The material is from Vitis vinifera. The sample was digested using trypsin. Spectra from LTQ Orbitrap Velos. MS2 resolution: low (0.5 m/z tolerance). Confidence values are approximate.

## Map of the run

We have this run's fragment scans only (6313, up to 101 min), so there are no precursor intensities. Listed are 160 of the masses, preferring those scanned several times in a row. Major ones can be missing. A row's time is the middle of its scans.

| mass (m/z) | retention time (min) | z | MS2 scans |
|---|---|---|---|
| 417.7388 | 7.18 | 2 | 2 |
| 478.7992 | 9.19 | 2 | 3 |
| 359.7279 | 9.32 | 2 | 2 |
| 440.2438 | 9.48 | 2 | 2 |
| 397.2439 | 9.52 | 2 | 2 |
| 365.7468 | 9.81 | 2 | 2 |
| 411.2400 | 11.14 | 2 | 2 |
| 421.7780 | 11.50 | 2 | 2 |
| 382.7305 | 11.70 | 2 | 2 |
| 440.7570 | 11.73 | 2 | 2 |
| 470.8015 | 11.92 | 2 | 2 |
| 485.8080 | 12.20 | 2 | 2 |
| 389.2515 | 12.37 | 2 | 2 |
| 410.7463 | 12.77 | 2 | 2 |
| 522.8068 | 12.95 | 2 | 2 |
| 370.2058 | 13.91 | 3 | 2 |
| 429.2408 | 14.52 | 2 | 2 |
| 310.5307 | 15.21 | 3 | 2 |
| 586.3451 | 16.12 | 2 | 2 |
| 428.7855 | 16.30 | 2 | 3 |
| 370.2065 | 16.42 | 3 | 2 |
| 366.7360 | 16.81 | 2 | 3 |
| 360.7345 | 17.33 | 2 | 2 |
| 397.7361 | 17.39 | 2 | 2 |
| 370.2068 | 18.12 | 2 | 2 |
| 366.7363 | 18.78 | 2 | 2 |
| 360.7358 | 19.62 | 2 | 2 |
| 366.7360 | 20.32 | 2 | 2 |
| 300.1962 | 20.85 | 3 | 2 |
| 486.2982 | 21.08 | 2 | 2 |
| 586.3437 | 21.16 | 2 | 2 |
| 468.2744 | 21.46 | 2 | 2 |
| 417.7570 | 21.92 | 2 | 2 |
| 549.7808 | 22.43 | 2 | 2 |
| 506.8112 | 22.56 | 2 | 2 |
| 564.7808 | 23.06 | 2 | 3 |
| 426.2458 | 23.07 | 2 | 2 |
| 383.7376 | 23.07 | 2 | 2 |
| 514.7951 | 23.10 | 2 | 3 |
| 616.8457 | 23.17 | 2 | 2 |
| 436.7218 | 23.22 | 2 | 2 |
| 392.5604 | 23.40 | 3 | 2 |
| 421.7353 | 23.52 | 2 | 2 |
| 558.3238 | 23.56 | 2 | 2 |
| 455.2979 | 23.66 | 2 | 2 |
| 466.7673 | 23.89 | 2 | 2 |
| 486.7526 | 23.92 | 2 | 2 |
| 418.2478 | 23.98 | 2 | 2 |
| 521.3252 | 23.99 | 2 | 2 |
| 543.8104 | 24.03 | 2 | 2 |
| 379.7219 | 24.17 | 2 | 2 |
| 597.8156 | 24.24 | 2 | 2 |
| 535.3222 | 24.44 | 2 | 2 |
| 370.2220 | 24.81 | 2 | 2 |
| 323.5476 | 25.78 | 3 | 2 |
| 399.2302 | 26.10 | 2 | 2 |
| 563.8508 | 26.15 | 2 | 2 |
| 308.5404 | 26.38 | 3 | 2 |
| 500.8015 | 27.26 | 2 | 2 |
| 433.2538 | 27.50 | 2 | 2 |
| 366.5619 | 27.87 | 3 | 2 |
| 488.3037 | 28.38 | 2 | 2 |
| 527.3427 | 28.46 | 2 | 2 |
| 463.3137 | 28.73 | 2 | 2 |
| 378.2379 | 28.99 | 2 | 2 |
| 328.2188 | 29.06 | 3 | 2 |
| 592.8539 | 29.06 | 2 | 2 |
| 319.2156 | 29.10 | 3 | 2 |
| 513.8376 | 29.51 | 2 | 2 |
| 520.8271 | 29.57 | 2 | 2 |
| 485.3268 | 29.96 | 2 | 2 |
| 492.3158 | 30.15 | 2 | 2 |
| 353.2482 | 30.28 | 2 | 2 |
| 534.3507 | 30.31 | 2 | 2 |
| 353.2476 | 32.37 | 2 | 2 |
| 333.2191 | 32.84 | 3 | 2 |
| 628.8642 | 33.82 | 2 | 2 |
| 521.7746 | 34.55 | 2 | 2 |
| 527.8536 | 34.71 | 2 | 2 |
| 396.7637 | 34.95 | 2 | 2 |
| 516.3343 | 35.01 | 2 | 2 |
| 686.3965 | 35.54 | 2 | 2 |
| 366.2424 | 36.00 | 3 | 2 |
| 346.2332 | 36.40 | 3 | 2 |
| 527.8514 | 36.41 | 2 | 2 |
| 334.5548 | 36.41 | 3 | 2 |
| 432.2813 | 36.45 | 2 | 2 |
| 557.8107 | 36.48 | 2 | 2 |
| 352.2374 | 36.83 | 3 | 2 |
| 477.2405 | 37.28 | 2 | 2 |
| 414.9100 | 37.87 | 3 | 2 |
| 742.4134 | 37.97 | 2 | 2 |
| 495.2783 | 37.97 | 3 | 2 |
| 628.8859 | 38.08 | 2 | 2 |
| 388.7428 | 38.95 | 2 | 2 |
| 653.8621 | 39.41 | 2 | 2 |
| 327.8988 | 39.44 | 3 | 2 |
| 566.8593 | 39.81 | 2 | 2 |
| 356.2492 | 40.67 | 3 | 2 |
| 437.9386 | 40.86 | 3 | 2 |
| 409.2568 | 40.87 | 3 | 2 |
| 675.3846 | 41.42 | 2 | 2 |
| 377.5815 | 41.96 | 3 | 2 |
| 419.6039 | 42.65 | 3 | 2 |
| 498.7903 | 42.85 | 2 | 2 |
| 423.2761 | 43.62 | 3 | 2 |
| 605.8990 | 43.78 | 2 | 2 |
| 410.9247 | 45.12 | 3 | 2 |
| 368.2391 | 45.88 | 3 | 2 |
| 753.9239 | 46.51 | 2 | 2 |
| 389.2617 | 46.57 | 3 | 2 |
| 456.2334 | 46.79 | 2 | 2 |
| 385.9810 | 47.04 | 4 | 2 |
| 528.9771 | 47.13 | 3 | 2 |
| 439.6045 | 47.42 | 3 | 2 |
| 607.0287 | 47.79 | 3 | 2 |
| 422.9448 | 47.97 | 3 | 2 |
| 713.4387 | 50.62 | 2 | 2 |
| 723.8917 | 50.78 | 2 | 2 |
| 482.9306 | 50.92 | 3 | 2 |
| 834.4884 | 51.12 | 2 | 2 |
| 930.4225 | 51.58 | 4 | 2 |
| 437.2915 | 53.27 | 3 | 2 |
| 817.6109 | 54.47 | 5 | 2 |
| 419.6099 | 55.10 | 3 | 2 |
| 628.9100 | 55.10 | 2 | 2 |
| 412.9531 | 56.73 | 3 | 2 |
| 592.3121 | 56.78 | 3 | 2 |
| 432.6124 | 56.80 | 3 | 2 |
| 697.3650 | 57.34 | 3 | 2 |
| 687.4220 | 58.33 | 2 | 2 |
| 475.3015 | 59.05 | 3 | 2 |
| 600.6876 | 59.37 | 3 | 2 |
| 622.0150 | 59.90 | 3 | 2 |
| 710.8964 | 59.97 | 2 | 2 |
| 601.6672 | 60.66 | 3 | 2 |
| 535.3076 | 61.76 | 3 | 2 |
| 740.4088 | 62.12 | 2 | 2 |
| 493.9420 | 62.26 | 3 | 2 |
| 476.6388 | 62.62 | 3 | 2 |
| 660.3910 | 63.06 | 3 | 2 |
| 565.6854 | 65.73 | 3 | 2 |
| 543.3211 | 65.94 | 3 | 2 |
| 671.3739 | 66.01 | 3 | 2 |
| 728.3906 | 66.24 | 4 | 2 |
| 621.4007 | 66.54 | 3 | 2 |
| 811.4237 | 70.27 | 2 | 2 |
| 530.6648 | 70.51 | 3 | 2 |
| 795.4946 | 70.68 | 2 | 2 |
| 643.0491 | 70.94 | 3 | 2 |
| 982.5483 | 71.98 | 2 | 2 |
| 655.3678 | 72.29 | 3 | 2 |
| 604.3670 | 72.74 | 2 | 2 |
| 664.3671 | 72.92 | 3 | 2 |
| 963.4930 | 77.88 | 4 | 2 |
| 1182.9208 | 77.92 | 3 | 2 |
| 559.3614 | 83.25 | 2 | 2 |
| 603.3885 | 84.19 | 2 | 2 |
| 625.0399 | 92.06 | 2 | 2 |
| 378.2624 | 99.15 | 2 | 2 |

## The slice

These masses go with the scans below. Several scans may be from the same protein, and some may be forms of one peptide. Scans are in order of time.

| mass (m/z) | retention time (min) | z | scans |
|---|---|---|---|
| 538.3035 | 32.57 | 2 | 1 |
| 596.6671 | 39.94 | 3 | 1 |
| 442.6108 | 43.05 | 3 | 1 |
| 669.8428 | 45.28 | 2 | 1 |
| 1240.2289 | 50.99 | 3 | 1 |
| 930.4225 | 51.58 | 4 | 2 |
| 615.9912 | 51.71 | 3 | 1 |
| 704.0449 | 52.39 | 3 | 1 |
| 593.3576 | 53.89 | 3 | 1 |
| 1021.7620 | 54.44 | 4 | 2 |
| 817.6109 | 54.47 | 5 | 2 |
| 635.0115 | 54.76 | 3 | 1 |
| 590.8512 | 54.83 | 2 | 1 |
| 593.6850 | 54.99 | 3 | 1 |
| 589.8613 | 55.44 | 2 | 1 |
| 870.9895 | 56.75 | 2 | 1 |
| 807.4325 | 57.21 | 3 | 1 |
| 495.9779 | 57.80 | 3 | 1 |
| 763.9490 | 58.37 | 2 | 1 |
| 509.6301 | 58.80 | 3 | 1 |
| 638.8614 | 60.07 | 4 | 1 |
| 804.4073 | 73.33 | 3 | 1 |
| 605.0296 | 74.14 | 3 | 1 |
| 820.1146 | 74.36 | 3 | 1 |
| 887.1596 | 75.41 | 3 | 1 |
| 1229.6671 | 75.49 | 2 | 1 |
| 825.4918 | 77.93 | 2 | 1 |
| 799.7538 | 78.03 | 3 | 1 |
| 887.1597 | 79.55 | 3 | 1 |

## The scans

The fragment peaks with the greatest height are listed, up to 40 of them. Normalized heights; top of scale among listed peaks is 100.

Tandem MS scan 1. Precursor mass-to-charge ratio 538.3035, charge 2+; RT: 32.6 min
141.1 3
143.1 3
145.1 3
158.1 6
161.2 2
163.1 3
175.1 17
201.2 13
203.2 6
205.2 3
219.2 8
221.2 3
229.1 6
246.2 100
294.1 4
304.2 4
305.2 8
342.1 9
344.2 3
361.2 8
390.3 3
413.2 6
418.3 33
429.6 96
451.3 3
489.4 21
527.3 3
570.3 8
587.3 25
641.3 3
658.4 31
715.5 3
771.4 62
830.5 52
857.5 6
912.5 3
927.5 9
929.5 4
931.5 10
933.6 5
Ion assignments: [(175.1, "y1"), (246.2, "y2"), (361.2, "y3"), (587.3, "y5"), (294.1, "y5^2"), (658.4, "y6"), (418.3, "b1"), (489.4, "b2"), (715.5, "b4"), (830.5, "b5"), (158.1, "y1-NH3"), (229.1, "y2-NH3"), (344.2, "y3-NH3"), (570.3, "y5-NH3"), (641.3, "y6-NH3"), (390.3, "a1")]
Candidates, best first:
1. [iTRAQ8plex]-LAPEDAR [favoured, 80%]
Protein: RRM domain-containing protein (VitviT2T_029455, A0ABY9DZL6), if the peptide is right

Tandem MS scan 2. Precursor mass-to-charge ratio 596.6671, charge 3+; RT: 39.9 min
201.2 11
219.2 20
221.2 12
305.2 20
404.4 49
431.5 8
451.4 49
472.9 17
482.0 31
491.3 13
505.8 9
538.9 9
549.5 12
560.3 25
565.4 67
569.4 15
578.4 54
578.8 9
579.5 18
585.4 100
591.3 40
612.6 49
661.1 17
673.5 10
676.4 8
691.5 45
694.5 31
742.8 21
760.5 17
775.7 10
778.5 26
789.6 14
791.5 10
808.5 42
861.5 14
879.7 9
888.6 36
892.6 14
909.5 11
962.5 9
Ion assignments: [(451.4, "y1"), (565.4, "y2"), (694.5, "y3"), (808.5, "y4"), (909.5, "y5"), (505.8, "y6^2"), (549.5, "y7^2"), (404.4, "b1"), (491.3, "b2"), (578.4, "b3"), (691.5, "b4"), (778.5, "b5"), (612.6, "b9^2"), (676.4, "y3-H2O"), (791.5, "y4-NH3"), (892.6, "y5-NH3"), (560.3, "b3-H2O"), (673.5, "b4-H2O"), (760.5, "b5-H2O"), (861.5, "b6-H2O"), (431.5, "b6-H2O^2"), (482.0, "b7-H2O^2"), (538.9, "b8-H2O^2")]
Candidates, best first:
1. [iTRAQ8plex]-VSSISTTNENK[iTRAQ8plex] [secure, 99%]
Protein: Protein RDM16 (VitviT2T_019138, A0ABY9CZW9)

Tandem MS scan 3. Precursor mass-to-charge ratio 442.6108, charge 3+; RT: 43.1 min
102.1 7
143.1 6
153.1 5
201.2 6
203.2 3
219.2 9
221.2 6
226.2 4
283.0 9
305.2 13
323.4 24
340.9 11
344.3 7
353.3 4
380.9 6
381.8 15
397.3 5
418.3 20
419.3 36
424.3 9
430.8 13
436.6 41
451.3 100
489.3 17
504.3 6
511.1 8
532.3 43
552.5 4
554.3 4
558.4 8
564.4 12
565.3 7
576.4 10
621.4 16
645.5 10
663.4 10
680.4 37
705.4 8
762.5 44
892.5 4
Ion assignments: [(451.3, "y1"), (226.2, "y1^2"), (564.4, "y2"), (283.0, "y2^2"), (621.4, "y3"), (419.3, "y5^2"), (418.3, "b1"), (489.3, "b2"), (576.4, "b3"), (705.4, "b4"), (353.3, "b4^2"), (762.5, "b5"), (381.8, "b5^2"), (558.4, "b3-H2O"), (344.3, "b4-H2O^2"), (436.6, "p-H2O^3")]
Candidates, best first:
1. [iTRAQ8plex]-IASEGLK[iTRAQ8plex] [secure, 98%]
Protein: Small ribosomal subunit protein eS1y (GSVIVT00031140001, A7Q5X9) (or a close relative)

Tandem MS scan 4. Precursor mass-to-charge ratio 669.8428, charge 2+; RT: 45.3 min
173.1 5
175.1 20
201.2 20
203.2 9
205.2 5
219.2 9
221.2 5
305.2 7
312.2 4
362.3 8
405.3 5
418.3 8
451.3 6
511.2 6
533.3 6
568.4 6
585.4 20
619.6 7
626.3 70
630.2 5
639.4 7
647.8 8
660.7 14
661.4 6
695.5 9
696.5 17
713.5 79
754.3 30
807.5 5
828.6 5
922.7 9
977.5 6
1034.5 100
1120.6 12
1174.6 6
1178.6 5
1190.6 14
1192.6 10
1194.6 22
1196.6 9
Ion assignments: [(175.1, "y1"), (585.4, "y5"), (713.5, "y6"), (828.6, "y7"), (977.5, "y8"), (362.3, "b1"), (511.2, "b2"), (626.3, "b3"), (754.3, "b4"), (568.4, "y5-NH3"), (695.5, "y6-H2O"), (696.5, "y6-NH3"), (660.7, "p-H2O^2")]
Candidates, best first:
1. [iTRAQ8plex]-GC[Methylthio]DQPLTVR [secure, 99%]
Protein: Flowering time control protein FCA (VIT_05s0077g00710, F6H711)

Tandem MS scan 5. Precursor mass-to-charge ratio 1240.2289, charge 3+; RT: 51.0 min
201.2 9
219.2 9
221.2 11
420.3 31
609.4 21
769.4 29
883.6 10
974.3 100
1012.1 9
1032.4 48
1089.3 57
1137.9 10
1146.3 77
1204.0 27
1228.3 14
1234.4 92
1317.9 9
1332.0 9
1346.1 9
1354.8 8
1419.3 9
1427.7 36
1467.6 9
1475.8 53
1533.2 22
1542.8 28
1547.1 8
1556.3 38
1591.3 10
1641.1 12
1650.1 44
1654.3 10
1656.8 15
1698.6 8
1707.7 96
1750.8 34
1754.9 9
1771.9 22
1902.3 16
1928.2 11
Ion assignments: none
Candidates, best first: not identified

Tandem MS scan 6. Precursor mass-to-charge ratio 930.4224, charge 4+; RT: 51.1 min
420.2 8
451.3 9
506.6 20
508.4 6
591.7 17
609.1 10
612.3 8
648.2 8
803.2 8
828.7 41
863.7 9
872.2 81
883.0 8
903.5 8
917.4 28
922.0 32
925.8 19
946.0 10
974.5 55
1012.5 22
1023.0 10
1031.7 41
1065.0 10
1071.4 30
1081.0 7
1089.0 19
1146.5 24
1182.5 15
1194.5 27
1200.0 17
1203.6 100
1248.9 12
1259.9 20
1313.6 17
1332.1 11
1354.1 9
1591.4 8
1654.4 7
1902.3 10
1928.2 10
Ion assignments: [(451.3, "y1"), (508.4, "y2"), (609.1, "y3"), (612.3, "y9^2"), (872.2, "y14^2"), (974.5, "y16^2"), (1146.5, "y19^2"), (1259.9, "y21^2"), (1354.1, "y23^2"), (420.2, "b1"), (1012.5, "b6"), (506.6, "b6^2"), (1313.6, "b9"), (863.7, "y14-H2O^2"), (1182.5, "b8-H2O"), (828.7, "b12^2 or y13^2"), (946.0, "y15^2 or y24^3"), (1031.7, "b16^2 or y17^2"), (1071.4, "y27^3 or a7"), (1194.5, "y20-NH3^2 or y20-H2O^2"), (925.8, "p-H2O^4")]
Candidates, best first:
1. [iTRAQ8plex]-DSFNN[Deamidated]ESTLNNNDGFSGGYRPSEEGDTGK[iTRAQ8plex] selected as M+1 [outside chance, 35%]
2. [iTRAQ8plex]-DSFN[Deamidated]NESTLNNNDGFSGGYRPSEEGDTGK[iTRAQ8plex] selected as M+1 [outside chance, 30%]
3. [iTRAQ8plex]-DSFNNESTLNN[Deamidated]NDGFSGGYRPSEEGDTGK[iTRAQ8plex] selected as M+1 [outside chance, 15%]
4. [iTRAQ8plex]-DSFNNESTLNNN[Deamidated]DGFSGGYRPSEEGDTGK[iTRAQ8plex] selected as M+1 [outside chance, 5%]
Protein: RGG repeats nuclear RNA binding protein B (RGGB_4, A0A438K2T8)

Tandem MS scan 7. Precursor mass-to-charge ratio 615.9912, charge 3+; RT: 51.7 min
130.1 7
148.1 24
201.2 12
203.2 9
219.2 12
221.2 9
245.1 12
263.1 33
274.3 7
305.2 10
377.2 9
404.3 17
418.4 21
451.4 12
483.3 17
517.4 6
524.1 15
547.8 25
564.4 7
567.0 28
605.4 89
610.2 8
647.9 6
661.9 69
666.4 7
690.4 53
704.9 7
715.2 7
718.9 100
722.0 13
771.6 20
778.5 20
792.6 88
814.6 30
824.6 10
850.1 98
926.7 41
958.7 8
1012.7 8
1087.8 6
Ion assignments: [(148.1, "y1"), (263.1, "y2"), (524.1, "y5"), (722.0, "y10^2"), (404.3, "b1"), (483.3, "b3^2"), (547.8, "b4^2"), (605.4, "b5^2"), (661.9, "b6^2"), (690.4, "b7^2"), (718.9, "b8^2"), (792.6, "b9^2"), (850.1, "b10^2"), (130.1, "y1-H2O"), (245.1, "y2-H2O"), (610.2, "p-H2O^3")]
Candidates, best first:
1. [iTRAQ8plex]-VK[iTRAQ8plex]EEDLGGFDE [secure, 99%]
Protein: Protein RDM16 (VitviT2T_019138, A0ABY9CZW9)

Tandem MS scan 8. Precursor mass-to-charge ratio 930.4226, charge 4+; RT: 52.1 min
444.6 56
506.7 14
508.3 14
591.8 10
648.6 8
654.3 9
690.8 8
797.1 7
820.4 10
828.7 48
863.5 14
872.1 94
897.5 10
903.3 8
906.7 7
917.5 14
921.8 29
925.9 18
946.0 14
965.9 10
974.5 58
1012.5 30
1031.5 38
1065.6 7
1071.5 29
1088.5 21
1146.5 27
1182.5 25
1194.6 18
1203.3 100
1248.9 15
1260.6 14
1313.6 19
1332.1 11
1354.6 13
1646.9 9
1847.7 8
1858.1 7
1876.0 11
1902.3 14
Ion assignments: [(508.3, "y2"), (690.8, "y10^2"), (872.1, "y14^2"), (974.5, "y16^2"), (1146.5, "y19^2"), (1203.3, "y20^2"), (654.3, "b3"), (1012.5, "b6"), (506.7, "b6^2"), (1313.6, "b9"), (1031.5, "b16^2"), (1088.5, "b18^2"), (863.5, "y14-H2O^2"), (1182.5, "b8-H2O"), (828.7, "b12^2 or y13^2"), (946.0, "y15^2 or y24^3"), (965.9, "y16-H2O^2 or y16-NH3^2"), (1071.5, "a7 or y27^3"), (925.9, "p-H2O^4")]
Candidates, best first:
1. [iTRAQ8plex]-DSFN[Deamidated]NESTLNNNDGFSGGYRPSEEGDTGK[iTRAQ8plex] selected as M+1 [uncertain, 40%]
2. [iTRAQ8plex]-DSFNN[Deamidated]ESTLNNNDGFSGGYRPSEEGDTGK[iTRAQ8plex] selected as M+1 [uncertain, 40%]
3. [iTRAQ8plex]-DSFNNESTLNNN[Deamidated]DGFSGGYRPSEEGDTGK[iTRAQ8plex] selected as M+1 [outside chance, 5%]
Protein: RGG repeats nuclear RNA binding protein B (RGGB_4, A0A438K2T8)

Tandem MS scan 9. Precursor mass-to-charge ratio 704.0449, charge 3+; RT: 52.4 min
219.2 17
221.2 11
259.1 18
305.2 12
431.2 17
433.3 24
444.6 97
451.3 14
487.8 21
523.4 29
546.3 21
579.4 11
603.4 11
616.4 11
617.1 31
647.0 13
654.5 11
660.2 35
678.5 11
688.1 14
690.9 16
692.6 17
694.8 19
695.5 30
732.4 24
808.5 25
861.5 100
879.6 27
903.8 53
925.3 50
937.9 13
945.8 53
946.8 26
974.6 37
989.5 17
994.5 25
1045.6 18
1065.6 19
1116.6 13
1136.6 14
Ion assignments: [(808.5, "y4"), (879.6, "y5"), (994.5, "y6"), (1065.6, "y7"), (1136.6, "y8"), (433.3, "b1"), (546.3, "b2"), (603.4, "b3"), (732.4, "b4"), (861.5, "b5"), (974.6, "b6"), (487.8, "b6^2"), (1045.6, "b7"), (523.4, "b7^2"), (1116.6, "b8"), (925.3, "b12^2"), (989.5, "b13^2"), (616.4, "b9^2 or y9-H2O^2")]
Candidates, best first:
1. [iTRAQ8plex]-QLGEEIAADANK[iTRAQ8plex]EN [secure, 99%]
Protein: RGG repeats nuclear RNA binding protein B (RGGB_4, A0A438K2T8)

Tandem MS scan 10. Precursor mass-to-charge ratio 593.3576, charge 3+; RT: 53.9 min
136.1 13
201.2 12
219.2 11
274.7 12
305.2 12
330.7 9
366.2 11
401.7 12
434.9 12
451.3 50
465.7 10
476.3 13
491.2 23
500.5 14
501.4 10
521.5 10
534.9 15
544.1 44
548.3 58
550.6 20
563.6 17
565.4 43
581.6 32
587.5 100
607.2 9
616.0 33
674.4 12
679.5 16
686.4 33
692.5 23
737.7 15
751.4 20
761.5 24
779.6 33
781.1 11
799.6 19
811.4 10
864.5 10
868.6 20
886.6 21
Ion assignments: [(451.3, "y1"), (548.3, "y2"), (274.7, "y2^2"), (692.5, "y4"), (779.6, "y5"), (476.3, "b2"), (686.4, "b4"), (799.6, "b5"), (886.6, "b6"), (500.5, "b7^2"), (544.1, "b8^2"), (616.0, "b10^2"), (761.5, "y5-H2O"), (868.6, "b6-H2O"), (434.9, "b6-H2O^2"), (534.9, "b8-H2O^2"), (563.6, "b9-H2O^2"), (587.5, "p-H2O^3")]
Candidates, best first:
1. [iTRAQ8plex]-NGPLLSLSGSPK[iTRAQ8plex] [secure, 99%]
Protein: Rho termination factor-like N-terminal domain-containing protein (VitviT2T_009808, A0ABY9C941)

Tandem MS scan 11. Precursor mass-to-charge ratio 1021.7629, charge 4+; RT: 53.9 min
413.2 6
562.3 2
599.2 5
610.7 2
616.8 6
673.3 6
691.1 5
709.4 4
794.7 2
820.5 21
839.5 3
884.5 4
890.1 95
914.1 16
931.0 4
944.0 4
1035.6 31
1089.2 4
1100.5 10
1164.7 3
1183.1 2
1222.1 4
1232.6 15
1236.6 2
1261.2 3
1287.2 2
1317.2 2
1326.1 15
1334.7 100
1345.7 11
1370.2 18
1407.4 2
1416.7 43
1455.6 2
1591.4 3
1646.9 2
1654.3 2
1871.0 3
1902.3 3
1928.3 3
Ion assignments: [(839.5, "y5"), (1035.6, "y13^2"), (1100.5, "y14^2"), (1164.7, "y15^2"), (1222.1, "y16^2"), (1334.7, "y18^2"), (890.1, "y18^3"), (1370.2, "y19^2"), (914.1, "y19^3"), (1089.2, "y24^3"), (820.5, "b5"), (1232.6, "b9"), (616.8, "b9^2"), (1345.7, "b10"), (673.3, "b10^2"), (1416.7, "b11"), (562.3, "y2-H2O"), (1326.1, "y18-NH3^2 or y18-H2O^2")]
Candidates, best first:
1. [iTRAQ8plex]-GNWGTPADEIAPENEEPINETEK[iTRAQ8plex]N[Deamidated]TSAEK[iTRAQ8plex] [uncertain, 45%]
2. [iTRAQ8plex]-GNWGTPADEIAPENEEPIN[Deamidated]ETEK[iTRAQ8plex]NTSAEK[iTRAQ8plex] [outside chance, 35%]
3. [iTRAQ8plex]-GNWGTPADEIAPEN[Deamidated]EEPINETEK[iTRAQ8plex]NTSAEK[iTRAQ8plex] [outside chance, 5%]
Protein: RGG repeats nuclear RNA binding protein B (RGGB_4, A0A438K2T8)

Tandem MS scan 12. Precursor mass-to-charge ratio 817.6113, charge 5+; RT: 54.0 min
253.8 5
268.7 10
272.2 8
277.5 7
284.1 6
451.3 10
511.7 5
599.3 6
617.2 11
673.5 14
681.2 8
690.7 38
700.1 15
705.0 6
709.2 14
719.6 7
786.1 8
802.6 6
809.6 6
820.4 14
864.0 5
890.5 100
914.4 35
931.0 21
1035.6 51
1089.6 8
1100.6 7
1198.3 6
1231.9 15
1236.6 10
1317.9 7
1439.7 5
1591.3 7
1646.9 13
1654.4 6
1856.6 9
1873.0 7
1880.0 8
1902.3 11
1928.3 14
Ion assignments: [(451.3, "y1"), (1035.6, "y13^2"), (890.5, "y18^3"), (820.4, "b5"), (617.2, "b9^2"), (673.5, "b10^2"), (709.2, "b11^2"), (802.6, "b5-H2O")]
Candidates, best first:
1. [iTRAQ8plex]-GNWGTPADEIAPENEEPIN[Deamidated]ETEK[iTRAQ8plex]NTSAEK[iTRAQ8plex] [outside chance, 25%]
2. [iTRAQ8plex]-GNWGTPADEIAPENEEPINETEK[iTRAQ8plex]N[Deamidated]TSAEK[iTRAQ8plex] [outside chance, 25%]
3. [iTRAQ8plex]-GNWGTPADEIAPEN[Deamidated]EEPINETEK[iTRAQ8plex]NTSAEK[iTRAQ8plex] [outside chance, 5%]
Protein: RGG repeats nuclear RNA binding protein B (RGGB_4, A0A438K2T8), if the peptide is right

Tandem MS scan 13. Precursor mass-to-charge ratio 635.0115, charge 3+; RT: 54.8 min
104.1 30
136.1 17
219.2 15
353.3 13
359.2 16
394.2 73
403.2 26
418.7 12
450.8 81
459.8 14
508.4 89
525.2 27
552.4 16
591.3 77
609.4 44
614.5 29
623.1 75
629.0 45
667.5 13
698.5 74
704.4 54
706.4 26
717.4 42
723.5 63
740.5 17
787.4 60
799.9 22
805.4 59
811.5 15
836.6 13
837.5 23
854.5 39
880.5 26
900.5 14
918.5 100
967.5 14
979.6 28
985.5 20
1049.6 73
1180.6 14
Ion assignments: [(508.4, "y2"), (609.4, "y3"), (723.5, "y4"), (854.5, "y5"), (985.5, "y6"), (704.4, "b4"), (805.4, "b5"), (403.2, "b5^2"), (918.5, "b6"), (459.8, "b6^2"), (1049.6, "b7"), (525.2, "b7^2"), (1180.6, "b8"), (698.5, "b10^2"), (706.4, "y4-NH3"), (836.6, "y5-H2O"), (837.5, "y5-NH3"), (967.5, "y6-H2O"), (787.4, "b5-H2O"), (900.5, "b6-H2O"), (450.8, "b6-H2O^2"), (591.3, "b3 or b8^2"), (629.0, "p-H2O^3"), (104.1, "imm. M")]
Candidates, best first:
1. [iTRAQ8plex]-GDNITLMMNTGK[iTRAQ8plex] [secure, 99%]
Protein: Small nuclear ribonucleoprotein E (VitviT2T_025873, A0ABY9DKF2)

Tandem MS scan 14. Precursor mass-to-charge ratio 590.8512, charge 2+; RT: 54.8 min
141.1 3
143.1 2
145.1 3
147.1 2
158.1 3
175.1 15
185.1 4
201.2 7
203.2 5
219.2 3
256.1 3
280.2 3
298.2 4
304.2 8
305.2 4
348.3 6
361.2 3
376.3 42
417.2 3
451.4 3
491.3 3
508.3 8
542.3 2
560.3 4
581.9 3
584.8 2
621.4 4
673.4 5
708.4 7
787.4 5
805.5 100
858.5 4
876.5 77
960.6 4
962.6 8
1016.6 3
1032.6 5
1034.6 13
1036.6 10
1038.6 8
Ion assignments: [(175.1, "y1"), (361.2, "y3"), (508.3, "y4"), (621.4, "y5"), (708.4, "y6"), (805.5, "y7"), (376.3, "b1"), (560.3, "b3"), (673.4, "b4"), (158.1, "y1-NH3"), (256.1, "y2-H2O"), (491.3, "y4-NH3"), (787.4, "y7-H2O"), (542.3, "b3-H2O"), (348.3, "a1"), (581.9, "p-H2O^2")]
Candidates, best first:
1. [iTRAQ8plex]-APSIFSVR [secure, 99%]
Protein: Small ribosomal subunit protein eS1y (GSVIVT00031140001, A7Q5X9)

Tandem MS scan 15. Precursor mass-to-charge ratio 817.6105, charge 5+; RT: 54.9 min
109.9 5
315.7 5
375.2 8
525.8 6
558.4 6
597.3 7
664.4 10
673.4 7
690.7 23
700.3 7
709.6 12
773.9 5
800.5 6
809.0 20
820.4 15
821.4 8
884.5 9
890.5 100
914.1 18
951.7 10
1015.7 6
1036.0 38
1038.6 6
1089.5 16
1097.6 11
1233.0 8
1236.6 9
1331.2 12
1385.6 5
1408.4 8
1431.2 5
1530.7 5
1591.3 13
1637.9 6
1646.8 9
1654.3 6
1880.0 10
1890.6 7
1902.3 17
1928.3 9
Ion assignments: [(1036.0, "y13^2"), (890.5, "y18^3"), (914.1, "y19^3"), (951.7, "y20^3"), (820.4, "b5"), (673.4, "b10^2"), (809.0, "y9^2 or y16-H2O^3"), (884.5, "y18-H2O^3 or y18-NH3^3")]
Candidates, best first:
1. [iTRAQ8plex]-GNWGTPADEIAPENEEPINETEK[iTRAQ8plex]N[Deamidated]TSAEK[iTRAQ8plex] [uncertain, 40%]
2. [iTRAQ8plex]-GNWGTPADEIAPENEEPIN[Deamidated]ETEK[iTRAQ8plex]NTSAEK[iTRAQ8plex] [outside chance, 5%]
Protein: RGG repeats nuclear RNA binding protein B (RGGB_4, A0A438K2T8), if the peptide is right

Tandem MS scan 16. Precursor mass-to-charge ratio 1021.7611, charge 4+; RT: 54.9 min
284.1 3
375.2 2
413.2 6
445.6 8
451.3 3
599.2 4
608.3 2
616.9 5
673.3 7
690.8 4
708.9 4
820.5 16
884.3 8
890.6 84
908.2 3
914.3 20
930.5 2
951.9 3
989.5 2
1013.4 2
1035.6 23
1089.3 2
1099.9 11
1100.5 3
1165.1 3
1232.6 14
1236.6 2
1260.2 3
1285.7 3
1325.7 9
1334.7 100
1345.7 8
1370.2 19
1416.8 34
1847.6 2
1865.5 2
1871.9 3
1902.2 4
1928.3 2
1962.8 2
Ion assignments: [(451.3, "y1"), (1035.6, "y13^2"), (1099.9, "y14^2"), (1334.7, "y18^2"), (890.6, "y18^3"), (1370.2, "y19^2"), (914.3, "y19^3"), (820.5, "b5"), (1232.6, "b9"), (616.9, "b9^2"), (1345.7, "b10"), (673.3, "b10^2"), (1416.8, "b11"), (708.9, "b11^2"), (1285.7, "b21^2"), (1325.7, "y18-H2O^2"), (884.3, "y18-H2O^3")]
Candidates, best first:
1. [iTRAQ8plex]-GNWGTPADEIAPENEEPIN[Deamidated]ETEK[iTRAQ8plex]NTSAEK[iTRAQ8plex] [uncertain, 40%]
2. [iTRAQ8plex]-GNWGTPADEIAPENEEPINETEK[iTRAQ8plex]N[Deamidated]TSAEK[iTRAQ8plex] [uncertain, 40%]
Protein: RGG repeats nuclear RNA binding protein B (RGGB_4, A0A438K2T8), if the peptide is right

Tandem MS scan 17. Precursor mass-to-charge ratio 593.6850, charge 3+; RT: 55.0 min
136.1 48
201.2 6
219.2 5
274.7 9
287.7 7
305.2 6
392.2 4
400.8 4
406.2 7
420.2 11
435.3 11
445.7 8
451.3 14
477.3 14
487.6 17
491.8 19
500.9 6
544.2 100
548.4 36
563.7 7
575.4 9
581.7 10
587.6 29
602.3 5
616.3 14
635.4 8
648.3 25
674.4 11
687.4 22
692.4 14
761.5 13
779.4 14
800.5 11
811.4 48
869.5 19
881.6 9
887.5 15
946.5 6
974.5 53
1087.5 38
Against scan 10, the neutral mass is about 0.98 Da heavier. The peaks in common include that scan's b7^2, b8^2, b10^2, y1, y2, y2^2, y4 and y5.
Ion assignments: [(451.3, "y1"), (548.4, "y2"), (274.7, "y2^2"), (635.4, "y3"), (692.4, "y4"), (779.4, "y5"), (420.2, "b1"), (477.3, "b2"), (287.7, "b3^2"), (687.4, "b4"), (800.5, "b5"), (400.8, "b5^2"), (887.5, "b6"), (500.9, "b7^2"), (1087.5, "b8"), (544.2, "b8^2"), (616.3, "b10^2"), (674.4, "y4-H2O"), (761.5, "y5-H2O"), (869.5, "b6-H2O"), (435.3, "b6-H2O^2"), (491.8, "b7-H2O^2"), (563.7, "b9-H2O^2"), (392.2, "a1")]
Candidates, best first:
1. [iTRAQ8plex]-N[Deamidated]GPLLSLSGSPK[iTRAQ8plex] [secure, 99%]
Protein: Rho termination factor-like N-terminal domain-containing protein (VitviT2T_009808, A0ABY9C941)

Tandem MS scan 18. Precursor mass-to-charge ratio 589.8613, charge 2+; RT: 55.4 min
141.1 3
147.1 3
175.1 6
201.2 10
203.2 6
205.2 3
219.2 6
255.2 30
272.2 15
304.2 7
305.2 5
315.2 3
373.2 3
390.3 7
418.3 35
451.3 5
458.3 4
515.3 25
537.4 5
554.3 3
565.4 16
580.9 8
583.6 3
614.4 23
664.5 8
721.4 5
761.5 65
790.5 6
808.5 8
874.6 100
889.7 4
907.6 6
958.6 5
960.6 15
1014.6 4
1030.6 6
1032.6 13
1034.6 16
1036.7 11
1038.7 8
Ion assignments: [(175.1, "y1"), (272.2, "y2"), (458.3, "y4"), (515.3, "y5"), (614.4, "y6"), (761.5, "y7"), (418.3, "b1"), (565.4, "b2"), (664.5, "b3"), (721.4, "b4"), (808.5, "b5"), (907.6, "b6"), (255.2, "y2-NH3"), (790.5, "b5-H2O"), (889.7, "b6-H2O"), (390.3, "a1"), (537.4, "a2"), (580.9, "p-H2O^2")]
Candidates, best first:
1. [iTRAQ8plex]-LFVGSVPR [secure, 99%]
Protein: Flowering time control protein FCA (VIT_05s0077g00710, F6H711)

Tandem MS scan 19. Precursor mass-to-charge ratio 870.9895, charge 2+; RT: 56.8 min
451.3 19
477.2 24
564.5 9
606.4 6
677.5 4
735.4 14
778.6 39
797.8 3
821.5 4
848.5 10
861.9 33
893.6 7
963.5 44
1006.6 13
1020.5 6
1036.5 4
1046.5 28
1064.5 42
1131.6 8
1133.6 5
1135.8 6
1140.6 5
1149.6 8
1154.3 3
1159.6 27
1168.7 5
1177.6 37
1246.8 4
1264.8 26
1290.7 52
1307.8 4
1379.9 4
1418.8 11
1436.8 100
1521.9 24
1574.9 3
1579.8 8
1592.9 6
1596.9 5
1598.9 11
Ion assignments: [(451.3, "y1"), (564.5, "y2"), (677.5, "y3"), (778.6, "y4"), (893.6, "y5"), (1006.6, "y6"), (1135.8, "y7"), (1264.8, "y8"), (1379.9, "y9"), (477.2, "b2"), (606.4, "b3"), (735.4, "b4"), (848.5, "b5"), (963.5, "b6"), (1064.5, "b7"), (1177.6, "b8"), (1290.7, "b9"), (1246.8, "y8-H2O"), (1046.5, "b7-H2O"), (1159.6, "b8-H2O"), (1036.5, "a7"), (1149.6, "a8"), (861.9, "p-H2O^2")]
Candidates, best first:
1. [iTRAQ8plex]-GDEELDTLIK[iTRAQ8plex] [secure, 99%]
Protein: Histone H2A (VitviT2T_009242, A0ABY9C505)

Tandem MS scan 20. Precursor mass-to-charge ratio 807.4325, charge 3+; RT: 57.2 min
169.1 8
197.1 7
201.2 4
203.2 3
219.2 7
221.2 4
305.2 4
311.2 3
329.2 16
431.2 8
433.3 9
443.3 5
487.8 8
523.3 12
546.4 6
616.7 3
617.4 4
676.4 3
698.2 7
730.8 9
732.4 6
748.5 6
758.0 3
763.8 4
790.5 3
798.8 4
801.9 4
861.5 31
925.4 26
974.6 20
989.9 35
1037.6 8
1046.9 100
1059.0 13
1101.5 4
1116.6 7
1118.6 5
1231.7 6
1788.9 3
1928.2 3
Compared with scan 9, the neutral mass is about 310.16 Da heavier. Recurring here: scan 9's b4, b5, b6, b6^2, b7^2, b8, b12^2 and b13^2. Moved by the same mass: scan 9's y4 to 1118.6 (y7 here).
Ion assignments: [(329.2, "y3"), (443.3, "y4"), (1118.6, "y7"), (433.3, "b1"), (546.4, "b2"), (732.4, "b4"), (861.5, "b5"), (431.2, "b5^2"), (974.6, "b6"), (487.8, "b6^2"), (523.3, "b7^2"), (1116.6, "b8"), (1231.7, "b9"), (925.4, "b12^2"), (989.9, "b13^2"), (1046.9, "b14^2"), (311.2, "y3-H2O"), (1037.6, "b14-H2O^2")]
Candidates, best first:
1. [iTRAQ8plex]-QLGEEIAADANK[iTRAQ8plex]ENPVN [secure, 99%]
Protein: RGG repeats nuclear RNA binding protein B (RGGB_4, A0A438K2T8)

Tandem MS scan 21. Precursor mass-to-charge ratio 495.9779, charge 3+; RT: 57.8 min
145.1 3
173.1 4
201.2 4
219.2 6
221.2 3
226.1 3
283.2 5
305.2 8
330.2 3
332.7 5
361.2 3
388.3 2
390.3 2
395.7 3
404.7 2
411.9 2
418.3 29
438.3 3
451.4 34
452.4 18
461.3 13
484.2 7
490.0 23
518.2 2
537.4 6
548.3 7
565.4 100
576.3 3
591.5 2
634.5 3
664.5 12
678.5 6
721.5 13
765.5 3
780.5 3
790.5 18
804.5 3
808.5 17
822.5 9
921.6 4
Ion assignments: [(451.4, "y1"), (226.1, "y1^2"), (678.5, "y3"), (765.5, "y4"), (822.5, "y5"), (418.3, "b1"), (664.5, "b3"), (721.5, "b4"), (361.2, "b4^2"), (808.5, "b5"), (804.5, "y5-H2O"), (790.5, "b5-H2O"), (395.7, "b5-H2O^2"), (390.3, "a1"), (537.4, "a2"), (461.3, "y6^2 or b6^2"), (565.4, "y2 or b2"), (490.0, "p-H2O^3")]
Candidates, best first:
1. [iTRAQ8plex]-LFVGSLNK[iTRAQ8plex] [secure, 99%]
Protein: Flowering time control protein FCA (VIT_05s0077g00710, F6H711)

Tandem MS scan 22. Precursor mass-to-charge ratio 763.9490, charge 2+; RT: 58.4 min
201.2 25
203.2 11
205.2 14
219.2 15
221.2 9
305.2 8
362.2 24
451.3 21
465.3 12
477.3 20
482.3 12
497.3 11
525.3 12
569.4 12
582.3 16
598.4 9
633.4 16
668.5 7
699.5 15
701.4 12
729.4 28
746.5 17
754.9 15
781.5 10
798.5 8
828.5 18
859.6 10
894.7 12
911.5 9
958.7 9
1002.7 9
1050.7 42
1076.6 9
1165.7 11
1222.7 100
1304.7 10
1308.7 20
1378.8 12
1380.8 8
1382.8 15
Ion assignments: [(451.3, "y1"), (598.4, "y2"), (699.5, "y3"), (798.5, "y4"), (1002.7, "y6"), (1165.7, "y7"), (362.2, "b1"), (525.3, "b2"), (582.3, "b3"), (729.4, "b4"), (828.5, "b5"), (1076.6, "b7"), (781.5, "y4-NH3"), (911.5, "b6-H2O"), (497.3, "a2"), (701.4, "a4"), (754.9, "p-H2O^2")]
Candidates, best first:
1. [iTRAQ8plex]-GYGFVTFK[iTRAQ8plex] [probable, 90%]
Protein: RRM domain-containing protein (VitviT2T_029455, A0ABY9DZL6)

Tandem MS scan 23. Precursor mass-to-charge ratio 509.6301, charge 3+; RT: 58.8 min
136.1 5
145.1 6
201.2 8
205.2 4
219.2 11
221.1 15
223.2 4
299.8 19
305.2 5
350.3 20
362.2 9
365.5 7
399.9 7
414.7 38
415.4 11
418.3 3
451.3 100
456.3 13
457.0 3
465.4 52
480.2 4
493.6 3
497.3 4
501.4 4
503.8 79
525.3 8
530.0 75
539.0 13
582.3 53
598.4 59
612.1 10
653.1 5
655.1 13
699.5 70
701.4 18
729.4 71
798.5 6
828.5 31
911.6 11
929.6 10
Same neutral mass as scan 22, at another charge and at about the same time. The peaks in common include scan 22's b2, b3, b4, b5, y1, y2, y3 and y4.
Ion assignments: [(451.3, "y1"), (598.4, "y2"), (299.8, "y2^2"), (699.5, "y3"), (350.3, "y3^2"), (798.5, "y4"), (399.9, "y4^2"), (362.2, "b1"), (525.3, "b2"), (582.3, "b3"), (729.4, "b4"), (365.5, "b4^2"), (828.5, "b5"), (414.7, "b5^2"), (929.6, "b6"), (465.4, "b6^2"), (539.0, "b7^2"), (911.6, "b6-H2O"), (456.3, "b6-H2O^2"), (530.0, "b7-H2O^2"), (497.3, "a2"), (701.4, "a4"), (503.8, "p-H2O^3"), (136.1, "imm. Y")]
Candidates, best first:
1. [iTRAQ8plex]-GYGFVTFK[iTRAQ8plex] [secure, 99%]
Protein: RRM domain-containing protein (VitviT2T_029455, A0ABY9DZL6)

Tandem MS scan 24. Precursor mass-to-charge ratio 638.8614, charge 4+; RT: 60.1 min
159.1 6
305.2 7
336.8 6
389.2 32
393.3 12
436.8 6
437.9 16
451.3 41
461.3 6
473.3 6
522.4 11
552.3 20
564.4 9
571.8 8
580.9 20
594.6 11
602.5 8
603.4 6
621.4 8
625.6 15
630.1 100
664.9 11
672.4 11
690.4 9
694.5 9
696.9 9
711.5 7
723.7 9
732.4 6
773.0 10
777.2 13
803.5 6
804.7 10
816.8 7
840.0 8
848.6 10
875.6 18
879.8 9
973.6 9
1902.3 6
Ion assignments: [(451.3, "y1"), (552.3, "y2"), (777.2, "y4"), (389.2, "y4^2"), (461.3, "y6^2"), (696.9, "y10^2"), (804.7, "y12^2"), (840.0, "y13^2"), (875.6, "y14^2"), (690.4, "b4"), (803.5, "b5"), (437.9, "b6^2"), (473.3, "b7^2"), (580.9, "b9^2"), (723.7, "b11^2"), (773.0, "b12^2"), (816.8, "b13^2"), (672.4, "b4-H2O"), (571.8, "b9-H2O^2"), (664.9, "b10-H2O^2"), (879.8, "b15-H2O^2"), (159.1, "imm. W")]
Candidates, best first:
1. [iTRAQ8plex]-VQASIAANTWVVSGSPQTK[iTRAQ8plex] [secure, 99%]
Protein: Nascent polypeptide-associated complex subunit beta (VitviT2T_026779, A0ABY9DQB6)

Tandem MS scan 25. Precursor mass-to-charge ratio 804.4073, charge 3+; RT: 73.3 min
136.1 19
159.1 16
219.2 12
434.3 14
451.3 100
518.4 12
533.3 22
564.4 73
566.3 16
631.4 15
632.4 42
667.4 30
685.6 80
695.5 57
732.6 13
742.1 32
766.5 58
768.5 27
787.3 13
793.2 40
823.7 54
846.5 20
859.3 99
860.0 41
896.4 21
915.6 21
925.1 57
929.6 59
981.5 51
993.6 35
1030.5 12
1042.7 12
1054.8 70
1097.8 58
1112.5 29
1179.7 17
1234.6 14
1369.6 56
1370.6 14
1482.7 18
Ion assignments: [(451.3, "y1"), (564.4, "y2"), (695.5, "y3"), (766.5, "y4"), (929.6, "y5"), (1042.7, "y6"), (434.3, "b1"), (533.3, "b2"), (632.4, "b3"), (896.4, "b5"), (1112.5, "b7"), (1369.6, "b9"), (685.6, "b9^2"), (1482.7, "b10"), (742.1, "b10^2"), (823.7, "b11^2"), (859.3, "b12^2"), (915.6, "b13-H2O^2"), (136.1, "imm. Y"), (1370.6, "b9 isotope")]
Candidates, best first:
1. [iTRAQ8plex]-EVVN[Deamidated]C[Methylthio]SEQEIYAMLK[iTRAQ8plex] [secure, 98%]
Protein: GBF-interacting protein 1 (GIP1_7, A0A438EHZ0)

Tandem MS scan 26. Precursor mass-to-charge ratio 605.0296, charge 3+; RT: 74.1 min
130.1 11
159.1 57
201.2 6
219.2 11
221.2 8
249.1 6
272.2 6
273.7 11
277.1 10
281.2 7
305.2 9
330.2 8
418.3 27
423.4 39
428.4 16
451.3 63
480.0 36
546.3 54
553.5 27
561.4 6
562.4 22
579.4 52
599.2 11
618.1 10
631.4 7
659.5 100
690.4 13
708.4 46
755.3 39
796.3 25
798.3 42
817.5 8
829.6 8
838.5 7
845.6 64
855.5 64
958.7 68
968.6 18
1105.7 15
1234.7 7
Ion assignments: [(451.3, "y1"), (579.4, "y2"), (708.4, "y3"), (855.5, "y4"), (428.4, "y4^2"), (968.6, "y5"), (418.3, "b1"), (546.3, "b2"), (273.7, "b2^2"), (659.5, "b3"), (330.2, "b3^2"), (845.6, "b4"), (423.4, "b4^2"), (958.7, "b5"), (480.0, "b5^2"), (1105.7, "b6"), (553.5, "b6^2"), (1234.7, "b7"), (618.1, "b7^2"), (561.4, "y2-H2O"), (562.4, "y2-NH3"), (690.4, "y3-H2O"), (838.5, "y4-NH3"), (631.4, "a3"), (817.5, "a4"), (599.2, "p-H2O^3"), (159.1, "imm. W")]
Candidates, best first:
1. [iTRAQ8plex]-IQIWLFEQK[iTRAQ8plex] [secure, 99%]
Protein: Small nuclear ribonucleoprotein E (VitviT2T_025873, A0ABY9DKF2)

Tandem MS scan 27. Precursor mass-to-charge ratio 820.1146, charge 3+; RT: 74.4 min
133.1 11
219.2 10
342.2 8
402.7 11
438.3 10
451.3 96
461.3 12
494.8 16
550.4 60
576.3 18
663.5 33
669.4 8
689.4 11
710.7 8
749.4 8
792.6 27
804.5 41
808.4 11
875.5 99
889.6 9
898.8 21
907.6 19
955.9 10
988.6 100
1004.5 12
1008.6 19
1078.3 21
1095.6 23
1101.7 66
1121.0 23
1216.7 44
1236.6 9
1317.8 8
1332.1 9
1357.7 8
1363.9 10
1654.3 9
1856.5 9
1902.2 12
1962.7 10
Ion assignments: [(451.3, "y1"), (550.4, "y2"), (663.5, "y3"), (907.6, "y5"), (1008.6, "y6"), (1095.6, "y7"), (1357.7, "y9"), (461.3, "b2"), (576.3, "b3"), (689.4, "b4"), (804.5, "b5"), (402.7, "b5^2"), (875.5, "b6"), (438.3, "b6^2"), (988.6, "b7"), (494.8, "b7^2"), (1101.7, "b8"), (1216.7, "b9"), (1363.9, "b10"), (898.8, "b14^2"), (1004.5, "b16^2"), (792.6, "y4 or y11^2"), (889.6, "b14-H2O^2 or y5-H2O")]
Candidates, best first:
1. [iTRAQ8plex]-GVDLDALLDM[Oxidation]STDELVK[iTRAQ8plex] [probable, 90%]
Protein: 40S ribosomal protein S15 (VitviT2T_009201, A0ABY9C5M5)

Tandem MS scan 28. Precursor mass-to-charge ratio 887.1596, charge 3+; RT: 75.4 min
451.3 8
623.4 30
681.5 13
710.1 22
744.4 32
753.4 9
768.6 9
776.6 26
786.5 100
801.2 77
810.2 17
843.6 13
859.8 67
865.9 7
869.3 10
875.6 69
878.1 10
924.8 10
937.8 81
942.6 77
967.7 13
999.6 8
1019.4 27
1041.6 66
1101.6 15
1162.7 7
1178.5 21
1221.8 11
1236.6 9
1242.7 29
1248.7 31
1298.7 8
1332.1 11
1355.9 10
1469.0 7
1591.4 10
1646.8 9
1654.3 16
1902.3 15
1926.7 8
Ion assignments: [(451.3, "y1"), (623.4, "y3"), (786.5, "y4"), (942.6, "y6"), (1041.6, "y7"), (1298.7, "y10"), (776.6, "b4"), (875.6, "b5"), (1101.6, "b7"), (1248.7, "b8"), (681.5, "b9^2"), (710.1, "b10^2"), (753.4, "b11^2"), (810.2, "b12^2"), (859.8, "b13^2"), (937.8, "b15^2"), (1019.4, "b16^2"), (744.4, "b11-H2O^2"), (801.2, "b12-H2O^2")]
Candidates, best first:
1. [iTRAQ8plex]-NMIIVPEM[Oxidation]IGSIVGVYN[Deamidated]GK[iTRAQ8plex] [probable, 95%]
Protein: 40S ribosomal protein S15 (VitviT2T_009201, A0ABY9C5M5)

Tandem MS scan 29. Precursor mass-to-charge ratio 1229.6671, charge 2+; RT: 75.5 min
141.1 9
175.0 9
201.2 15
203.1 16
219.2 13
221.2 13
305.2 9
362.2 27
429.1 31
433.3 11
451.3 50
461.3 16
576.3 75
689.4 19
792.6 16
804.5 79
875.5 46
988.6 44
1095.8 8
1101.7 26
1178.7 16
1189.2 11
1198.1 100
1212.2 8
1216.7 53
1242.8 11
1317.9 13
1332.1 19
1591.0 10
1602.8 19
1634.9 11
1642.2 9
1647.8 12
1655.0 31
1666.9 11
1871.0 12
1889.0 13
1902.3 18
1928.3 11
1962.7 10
The same neutral mass as scan 27, at another charge. Recurring here: scan 27's b4, b5, b6, b7, b8, b9, y1 and y7.
Ion assignments: [(451.3, "y1"), (1095.8, "y7"), (1242.8, "y8"), (1655.0, "y12"), (362.2, "b1"), (461.3, "b2"), (576.3, "b3"), (689.4, "b4"), (804.5, "b5"), (875.5, "b6"), (988.6, "b7"), (1101.7, "b8"), (1216.7, "b9"), (1666.9, "b13"), (433.3, "a2 or y1-H2O"), (792.6, "y4 or y11^2")]
Candidates, best first:
1. [iTRAQ8plex]-GVDLDALLDM[Oxidation]STDELVK[iTRAQ8plex] [secure, 99%]
Protein: 40S ribosomal protein S15 (VitviT2T_009201, A0ABY9C5M5)

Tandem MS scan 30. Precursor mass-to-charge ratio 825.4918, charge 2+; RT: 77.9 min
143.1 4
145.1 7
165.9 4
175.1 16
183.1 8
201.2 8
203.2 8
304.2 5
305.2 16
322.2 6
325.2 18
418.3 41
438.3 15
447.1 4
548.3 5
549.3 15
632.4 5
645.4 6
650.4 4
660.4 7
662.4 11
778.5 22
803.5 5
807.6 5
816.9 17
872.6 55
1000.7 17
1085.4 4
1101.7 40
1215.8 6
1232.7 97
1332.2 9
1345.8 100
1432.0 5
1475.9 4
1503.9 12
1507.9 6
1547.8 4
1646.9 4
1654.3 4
Ion assignments: [(175.1, "y1"), (322.2, "y2"), (548.3, "y4"), (662.4, "y5"), (872.6, "y7"), (1000.7, "y8"), (1101.7, "y9"), (1232.7, "y10"), (418.3, "b1"), (549.3, "b2"), (650.4, "b3"), (778.5, "b4"), (1215.8, "b8"), (1475.9, "b10"), (304.2, "y2-H2O"), (305.2, "y2-NH3"), (645.4, "y5-NH3"), (632.4, "b3-H2O")]
Candidates, best first:
1. [iTRAQ8plex]-IMTQPINLIFR [probable, 90%]
Protein: Small nuclear ribonucleoprotein E (VitviT2T_025873, A0ABY9DKF2)

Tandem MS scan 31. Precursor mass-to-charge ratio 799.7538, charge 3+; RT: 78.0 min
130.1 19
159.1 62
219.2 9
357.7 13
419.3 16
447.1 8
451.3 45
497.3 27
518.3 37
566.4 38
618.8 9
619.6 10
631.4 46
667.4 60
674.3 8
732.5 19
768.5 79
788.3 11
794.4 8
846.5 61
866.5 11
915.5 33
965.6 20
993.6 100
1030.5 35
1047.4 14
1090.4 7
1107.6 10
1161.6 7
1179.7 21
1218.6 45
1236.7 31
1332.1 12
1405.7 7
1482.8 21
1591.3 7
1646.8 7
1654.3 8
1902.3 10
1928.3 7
Ion assignments: [(451.3, "y1"), (566.4, "y2"), (667.4, "y3"), (768.5, "y4"), (915.5, "y5"), (1030.5, "y6"), (1161.6, "y7"), (1218.6, "y8"), (419.3, "b1"), (518.3, "b2"), (631.4, "b3"), (732.5, "b4"), (846.5, "b5"), (993.6, "b6"), (497.3, "b6^2"), (1179.7, "b7"), (1236.7, "b8"), (618.8, "b8^2"), (1482.8, "b10"), (159.1, "imm. W")]
Candidates, best first:
1. [iTRAQ8plex]-NVLTNFWGMDFTTDK[iTRAQ8plex] [probable, 90%]
Protein: Small ribosomal subunit protein eS1y (GSVIVT00031140001, A7Q5X9) (or a close relative)

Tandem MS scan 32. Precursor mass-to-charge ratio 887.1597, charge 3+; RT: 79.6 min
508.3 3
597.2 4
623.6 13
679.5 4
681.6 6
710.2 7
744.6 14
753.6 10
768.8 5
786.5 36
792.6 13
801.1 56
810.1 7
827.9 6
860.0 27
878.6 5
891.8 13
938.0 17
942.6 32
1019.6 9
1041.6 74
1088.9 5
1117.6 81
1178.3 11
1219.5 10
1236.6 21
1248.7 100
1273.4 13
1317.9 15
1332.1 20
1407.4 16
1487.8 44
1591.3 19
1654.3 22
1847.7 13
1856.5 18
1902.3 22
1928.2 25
The same precursor as scan 28, but 4 min later. A modification may sit on another residue here, which would move the fragments between the two sites. The peaks in common include that scan's b10^2, b11^2, b12^2, b15^2, y3, y4, y6 and y7.
Ion assignments: [(508.3, "y2"), (623.6, "y3"), (786.5, "y4"), (942.6, "y6"), (1041.6, "y7"), (679.5, "b3"), (792.6, "b4"), (891.8, "b5"), (1117.6, "b7"), (1248.7, "b8"), (681.6, "b9^2"), (710.2, "b10^2"), (753.6, "b11^2"), (810.1, "b12^2"), (938.0, "b15^2"), (1487.8, "b11-H2O"), (744.6, "b11-H2O^2"), (801.1, "b12-H2O^2")]
Candidates, best first:
1. [iTRAQ8plex]-NM[Oxidation]IIVPEMIGSIVGVYN[Deamidated]GK[iTRAQ8plex] [uncertain, 55%]
Protein: 40S ribosomal protein S15 (VitviT2T_009201, A0ABY9C5M5), if the peptide is right

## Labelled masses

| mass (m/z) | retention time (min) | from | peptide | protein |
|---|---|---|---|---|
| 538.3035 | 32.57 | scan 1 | [iTRAQ8plex]-LAPEDAR (uncertain) | RRM domain-containing protein (A0ABY9DZL6), if the peptide is right |
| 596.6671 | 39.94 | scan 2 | [iTRAQ8plex]-VSSISTTNENK[iTRAQ8plex] | Protein RDM16 (A0ABY9CZW9) |
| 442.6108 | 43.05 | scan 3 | [iTRAQ8plex]-IASEGLK[iTRAQ8plex] | GSVIVT00031140001 (or a close relative) |
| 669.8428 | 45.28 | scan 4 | [iTRAQ8plex]-GC[Methylthio]DQPLTVR | Flowering time control protein FCA (F6H711) |
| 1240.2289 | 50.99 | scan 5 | unknown | - |
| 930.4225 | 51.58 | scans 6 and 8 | [iTRAQ8plex]-DSFN[Deamidated]NESTLNNNDGFSGGYRPSEEGDTGK[iTRAQ8plex] selected as M+1 (uncertain) | RGG repeats nuclear RNA binding protein B (A0A438K2T8) |
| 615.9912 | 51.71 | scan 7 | [iTRAQ8plex]-VK[iTRAQ8plex]EEDLGGFDE | Protein RDM16 (A0ABY9CZW9) |
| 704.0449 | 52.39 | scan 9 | [iTRAQ8plex]-QLGEEIAADANK[iTRAQ8plex]EN | RGG repeats nuclear RNA binding protein B (A0A438K2T8) |
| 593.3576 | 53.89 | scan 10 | [iTRAQ8plex]-NGPLLSLSGSPK[iTRAQ8plex] | Rho termination factor-like N-terminal domain-containing protein (A0ABY9C941) |
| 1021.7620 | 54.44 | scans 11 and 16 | [iTRAQ8plex]-GNWGTPADEIAPENEEPINETEK[iTRAQ8plex]N[Deamidated]TSAEK[iTRAQ8plex] (site uncertain) | RGG repeats nuclear RNA binding protein B (A0A438K2T8) |
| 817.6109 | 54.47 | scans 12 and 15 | [iTRAQ8plex]-GNWGTPADEIAPENEEPINETEK[iTRAQ8plex]N[Deamidated]TSAEK[iTRAQ8plex] (only a guess) | RGG repeats nuclear RNA binding protein B (A0A438K2T8), if the peptide is right |
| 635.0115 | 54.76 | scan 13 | [iTRAQ8plex]-GDNITLMMNTGK[iTRAQ8plex] | Small nuclear ribonucleoprotein E (A0ABY9DKF2) |
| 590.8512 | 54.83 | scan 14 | [iTRAQ8plex]-APSIFSVR | GSVIVT00031140001 |
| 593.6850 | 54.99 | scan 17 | [iTRAQ8plex]-N[Deamidated]GPLLSLSGSPK[iTRAQ8plex] | Rho termination factor-like N-terminal domain-containing protein (A0ABY9C941) |
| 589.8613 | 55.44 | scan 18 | [iTRAQ8plex]-LFVGSVPR | Flowering time control protein FCA (F6H711) |
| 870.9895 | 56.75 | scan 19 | [iTRAQ8plex]-GDEELDTLIK[iTRAQ8plex] | Histone H2A (A0ABY9C505) |
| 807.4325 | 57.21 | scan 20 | [iTRAQ8plex]-QLGEEIAADANK[iTRAQ8plex]ENPVN | RGG repeats nuclear RNA binding protein B (A0A438K2T8) |
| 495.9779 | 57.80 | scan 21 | [iTRAQ8plex]-LFVGSLNK[iTRAQ8plex] | Flowering time control protein FCA (F6H711) |
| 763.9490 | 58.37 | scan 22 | [iTRAQ8plex]-GYGFVTFK[iTRAQ8plex] | RRM domain-containing protein (A0ABY9DZL6) |
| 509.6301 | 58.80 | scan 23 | [iTRAQ8plex]-GYGFVTFK[iTRAQ8plex] | RRM domain-containing protein (A0ABY9DZL6) |
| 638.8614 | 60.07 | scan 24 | [iTRAQ8plex]-VQASIAANTWVVSGSPQTK[iTRAQ8plex] | Nascent polypeptide-associated complex subunit beta (A0ABY9DQB6) |
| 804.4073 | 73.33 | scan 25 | [iTRAQ8plex]-EVVN[Deamidated]C[Methylthio]SEQEIYAMLK[iTRAQ8plex] | GBF-interacting protein 1 (A0A438EHZ0) |
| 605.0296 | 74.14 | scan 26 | [iTRAQ8plex]-IQIWLFEQK[iTRAQ8plex] | Small nuclear ribonucleoprotein E (A0ABY9DKF2) |
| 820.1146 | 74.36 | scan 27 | [iTRAQ8plex]-GVDLDALLDM[Oxidation]STDELVK[iTRAQ8plex] | 40S ribosomal protein S15 (A0ABY9C5M5) |
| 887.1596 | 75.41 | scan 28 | [iTRAQ8plex]-NMIIVPEM[Oxidation]IGSIVGVYN[Deamidated]GK[iTRAQ8plex] | 40S ribosomal protein S15 (A0ABY9C5M5) |
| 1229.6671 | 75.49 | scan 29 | [iTRAQ8plex]-GVDLDALLDM[Oxidation]STDELVK[iTRAQ8plex] | 40S ribosomal protein S15 (A0ABY9C5M5) |
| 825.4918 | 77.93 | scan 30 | [iTRAQ8plex]-IMTQPINLIFR | Small nuclear ribonucleoprotein E (A0ABY9DKF2) |
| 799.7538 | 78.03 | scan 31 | [iTRAQ8plex]-NVLTNFWGMDFTTDK[iTRAQ8plex] | GSVIVT00031140001 (or a close relative) |
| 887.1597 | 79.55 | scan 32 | [iTRAQ8plex]-NM[Oxidation]IIVPEMIGSIVGVYN[Deamidated]GK[iTRAQ8plex] (uncertain) | 40S ribosomal protein S15 (A0ABY9C5M5), if the peptide is right |

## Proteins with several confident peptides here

- Scans 2 and 7: 2 peptides of Protein RDM16 (VitviT2T_019138, A0ABY9CZW9). These scans cover residues 178-188 and 249-259 of its 882 residues.
- Scans 3, 14 and 31: 3 peptides of Small ribosomal subunit protein eS1y (GSVIVT00031140001, A7Q5X9). These scans cover residues 34-41, 56-62 and 95-109 of its 234 residues. 2 of the peptides could also come from a close relative.
- Scans 4, 18 and 21: 3 peptides of Flowering time control protein FCA (VIT_05s0077g00710, F6H711). These scans cover residues 120-127, 211-218 and 277-285 of its 871 residues.
- Scans 6, 8, 9, 11 and 20: 4 peptides of RGG repeats nuclear RNA binding protein B (RGGB_4, A0A438K2T8). These scans cover residues 125-153 and 211-256 of its 394 residues. Scans 12, 15 and 16 may belong here too.
- Scans 13, 26 and 30: 3 peptides of Small nuclear ribonucleoprotein E (VitviT2T_025873, A0ABY9DKF2). These scans cover residues 9-19, 27-35 and 77-88 of its 88 residues.
- Scans 27, 28 and 29: 2 peptides of 40S ribosomal protein S15 (VitviT2T_009201, A0ABY9C5M5). These scans cover residues 25-41 and 88-106 of its 151 residues. Scan 32 may belong here too.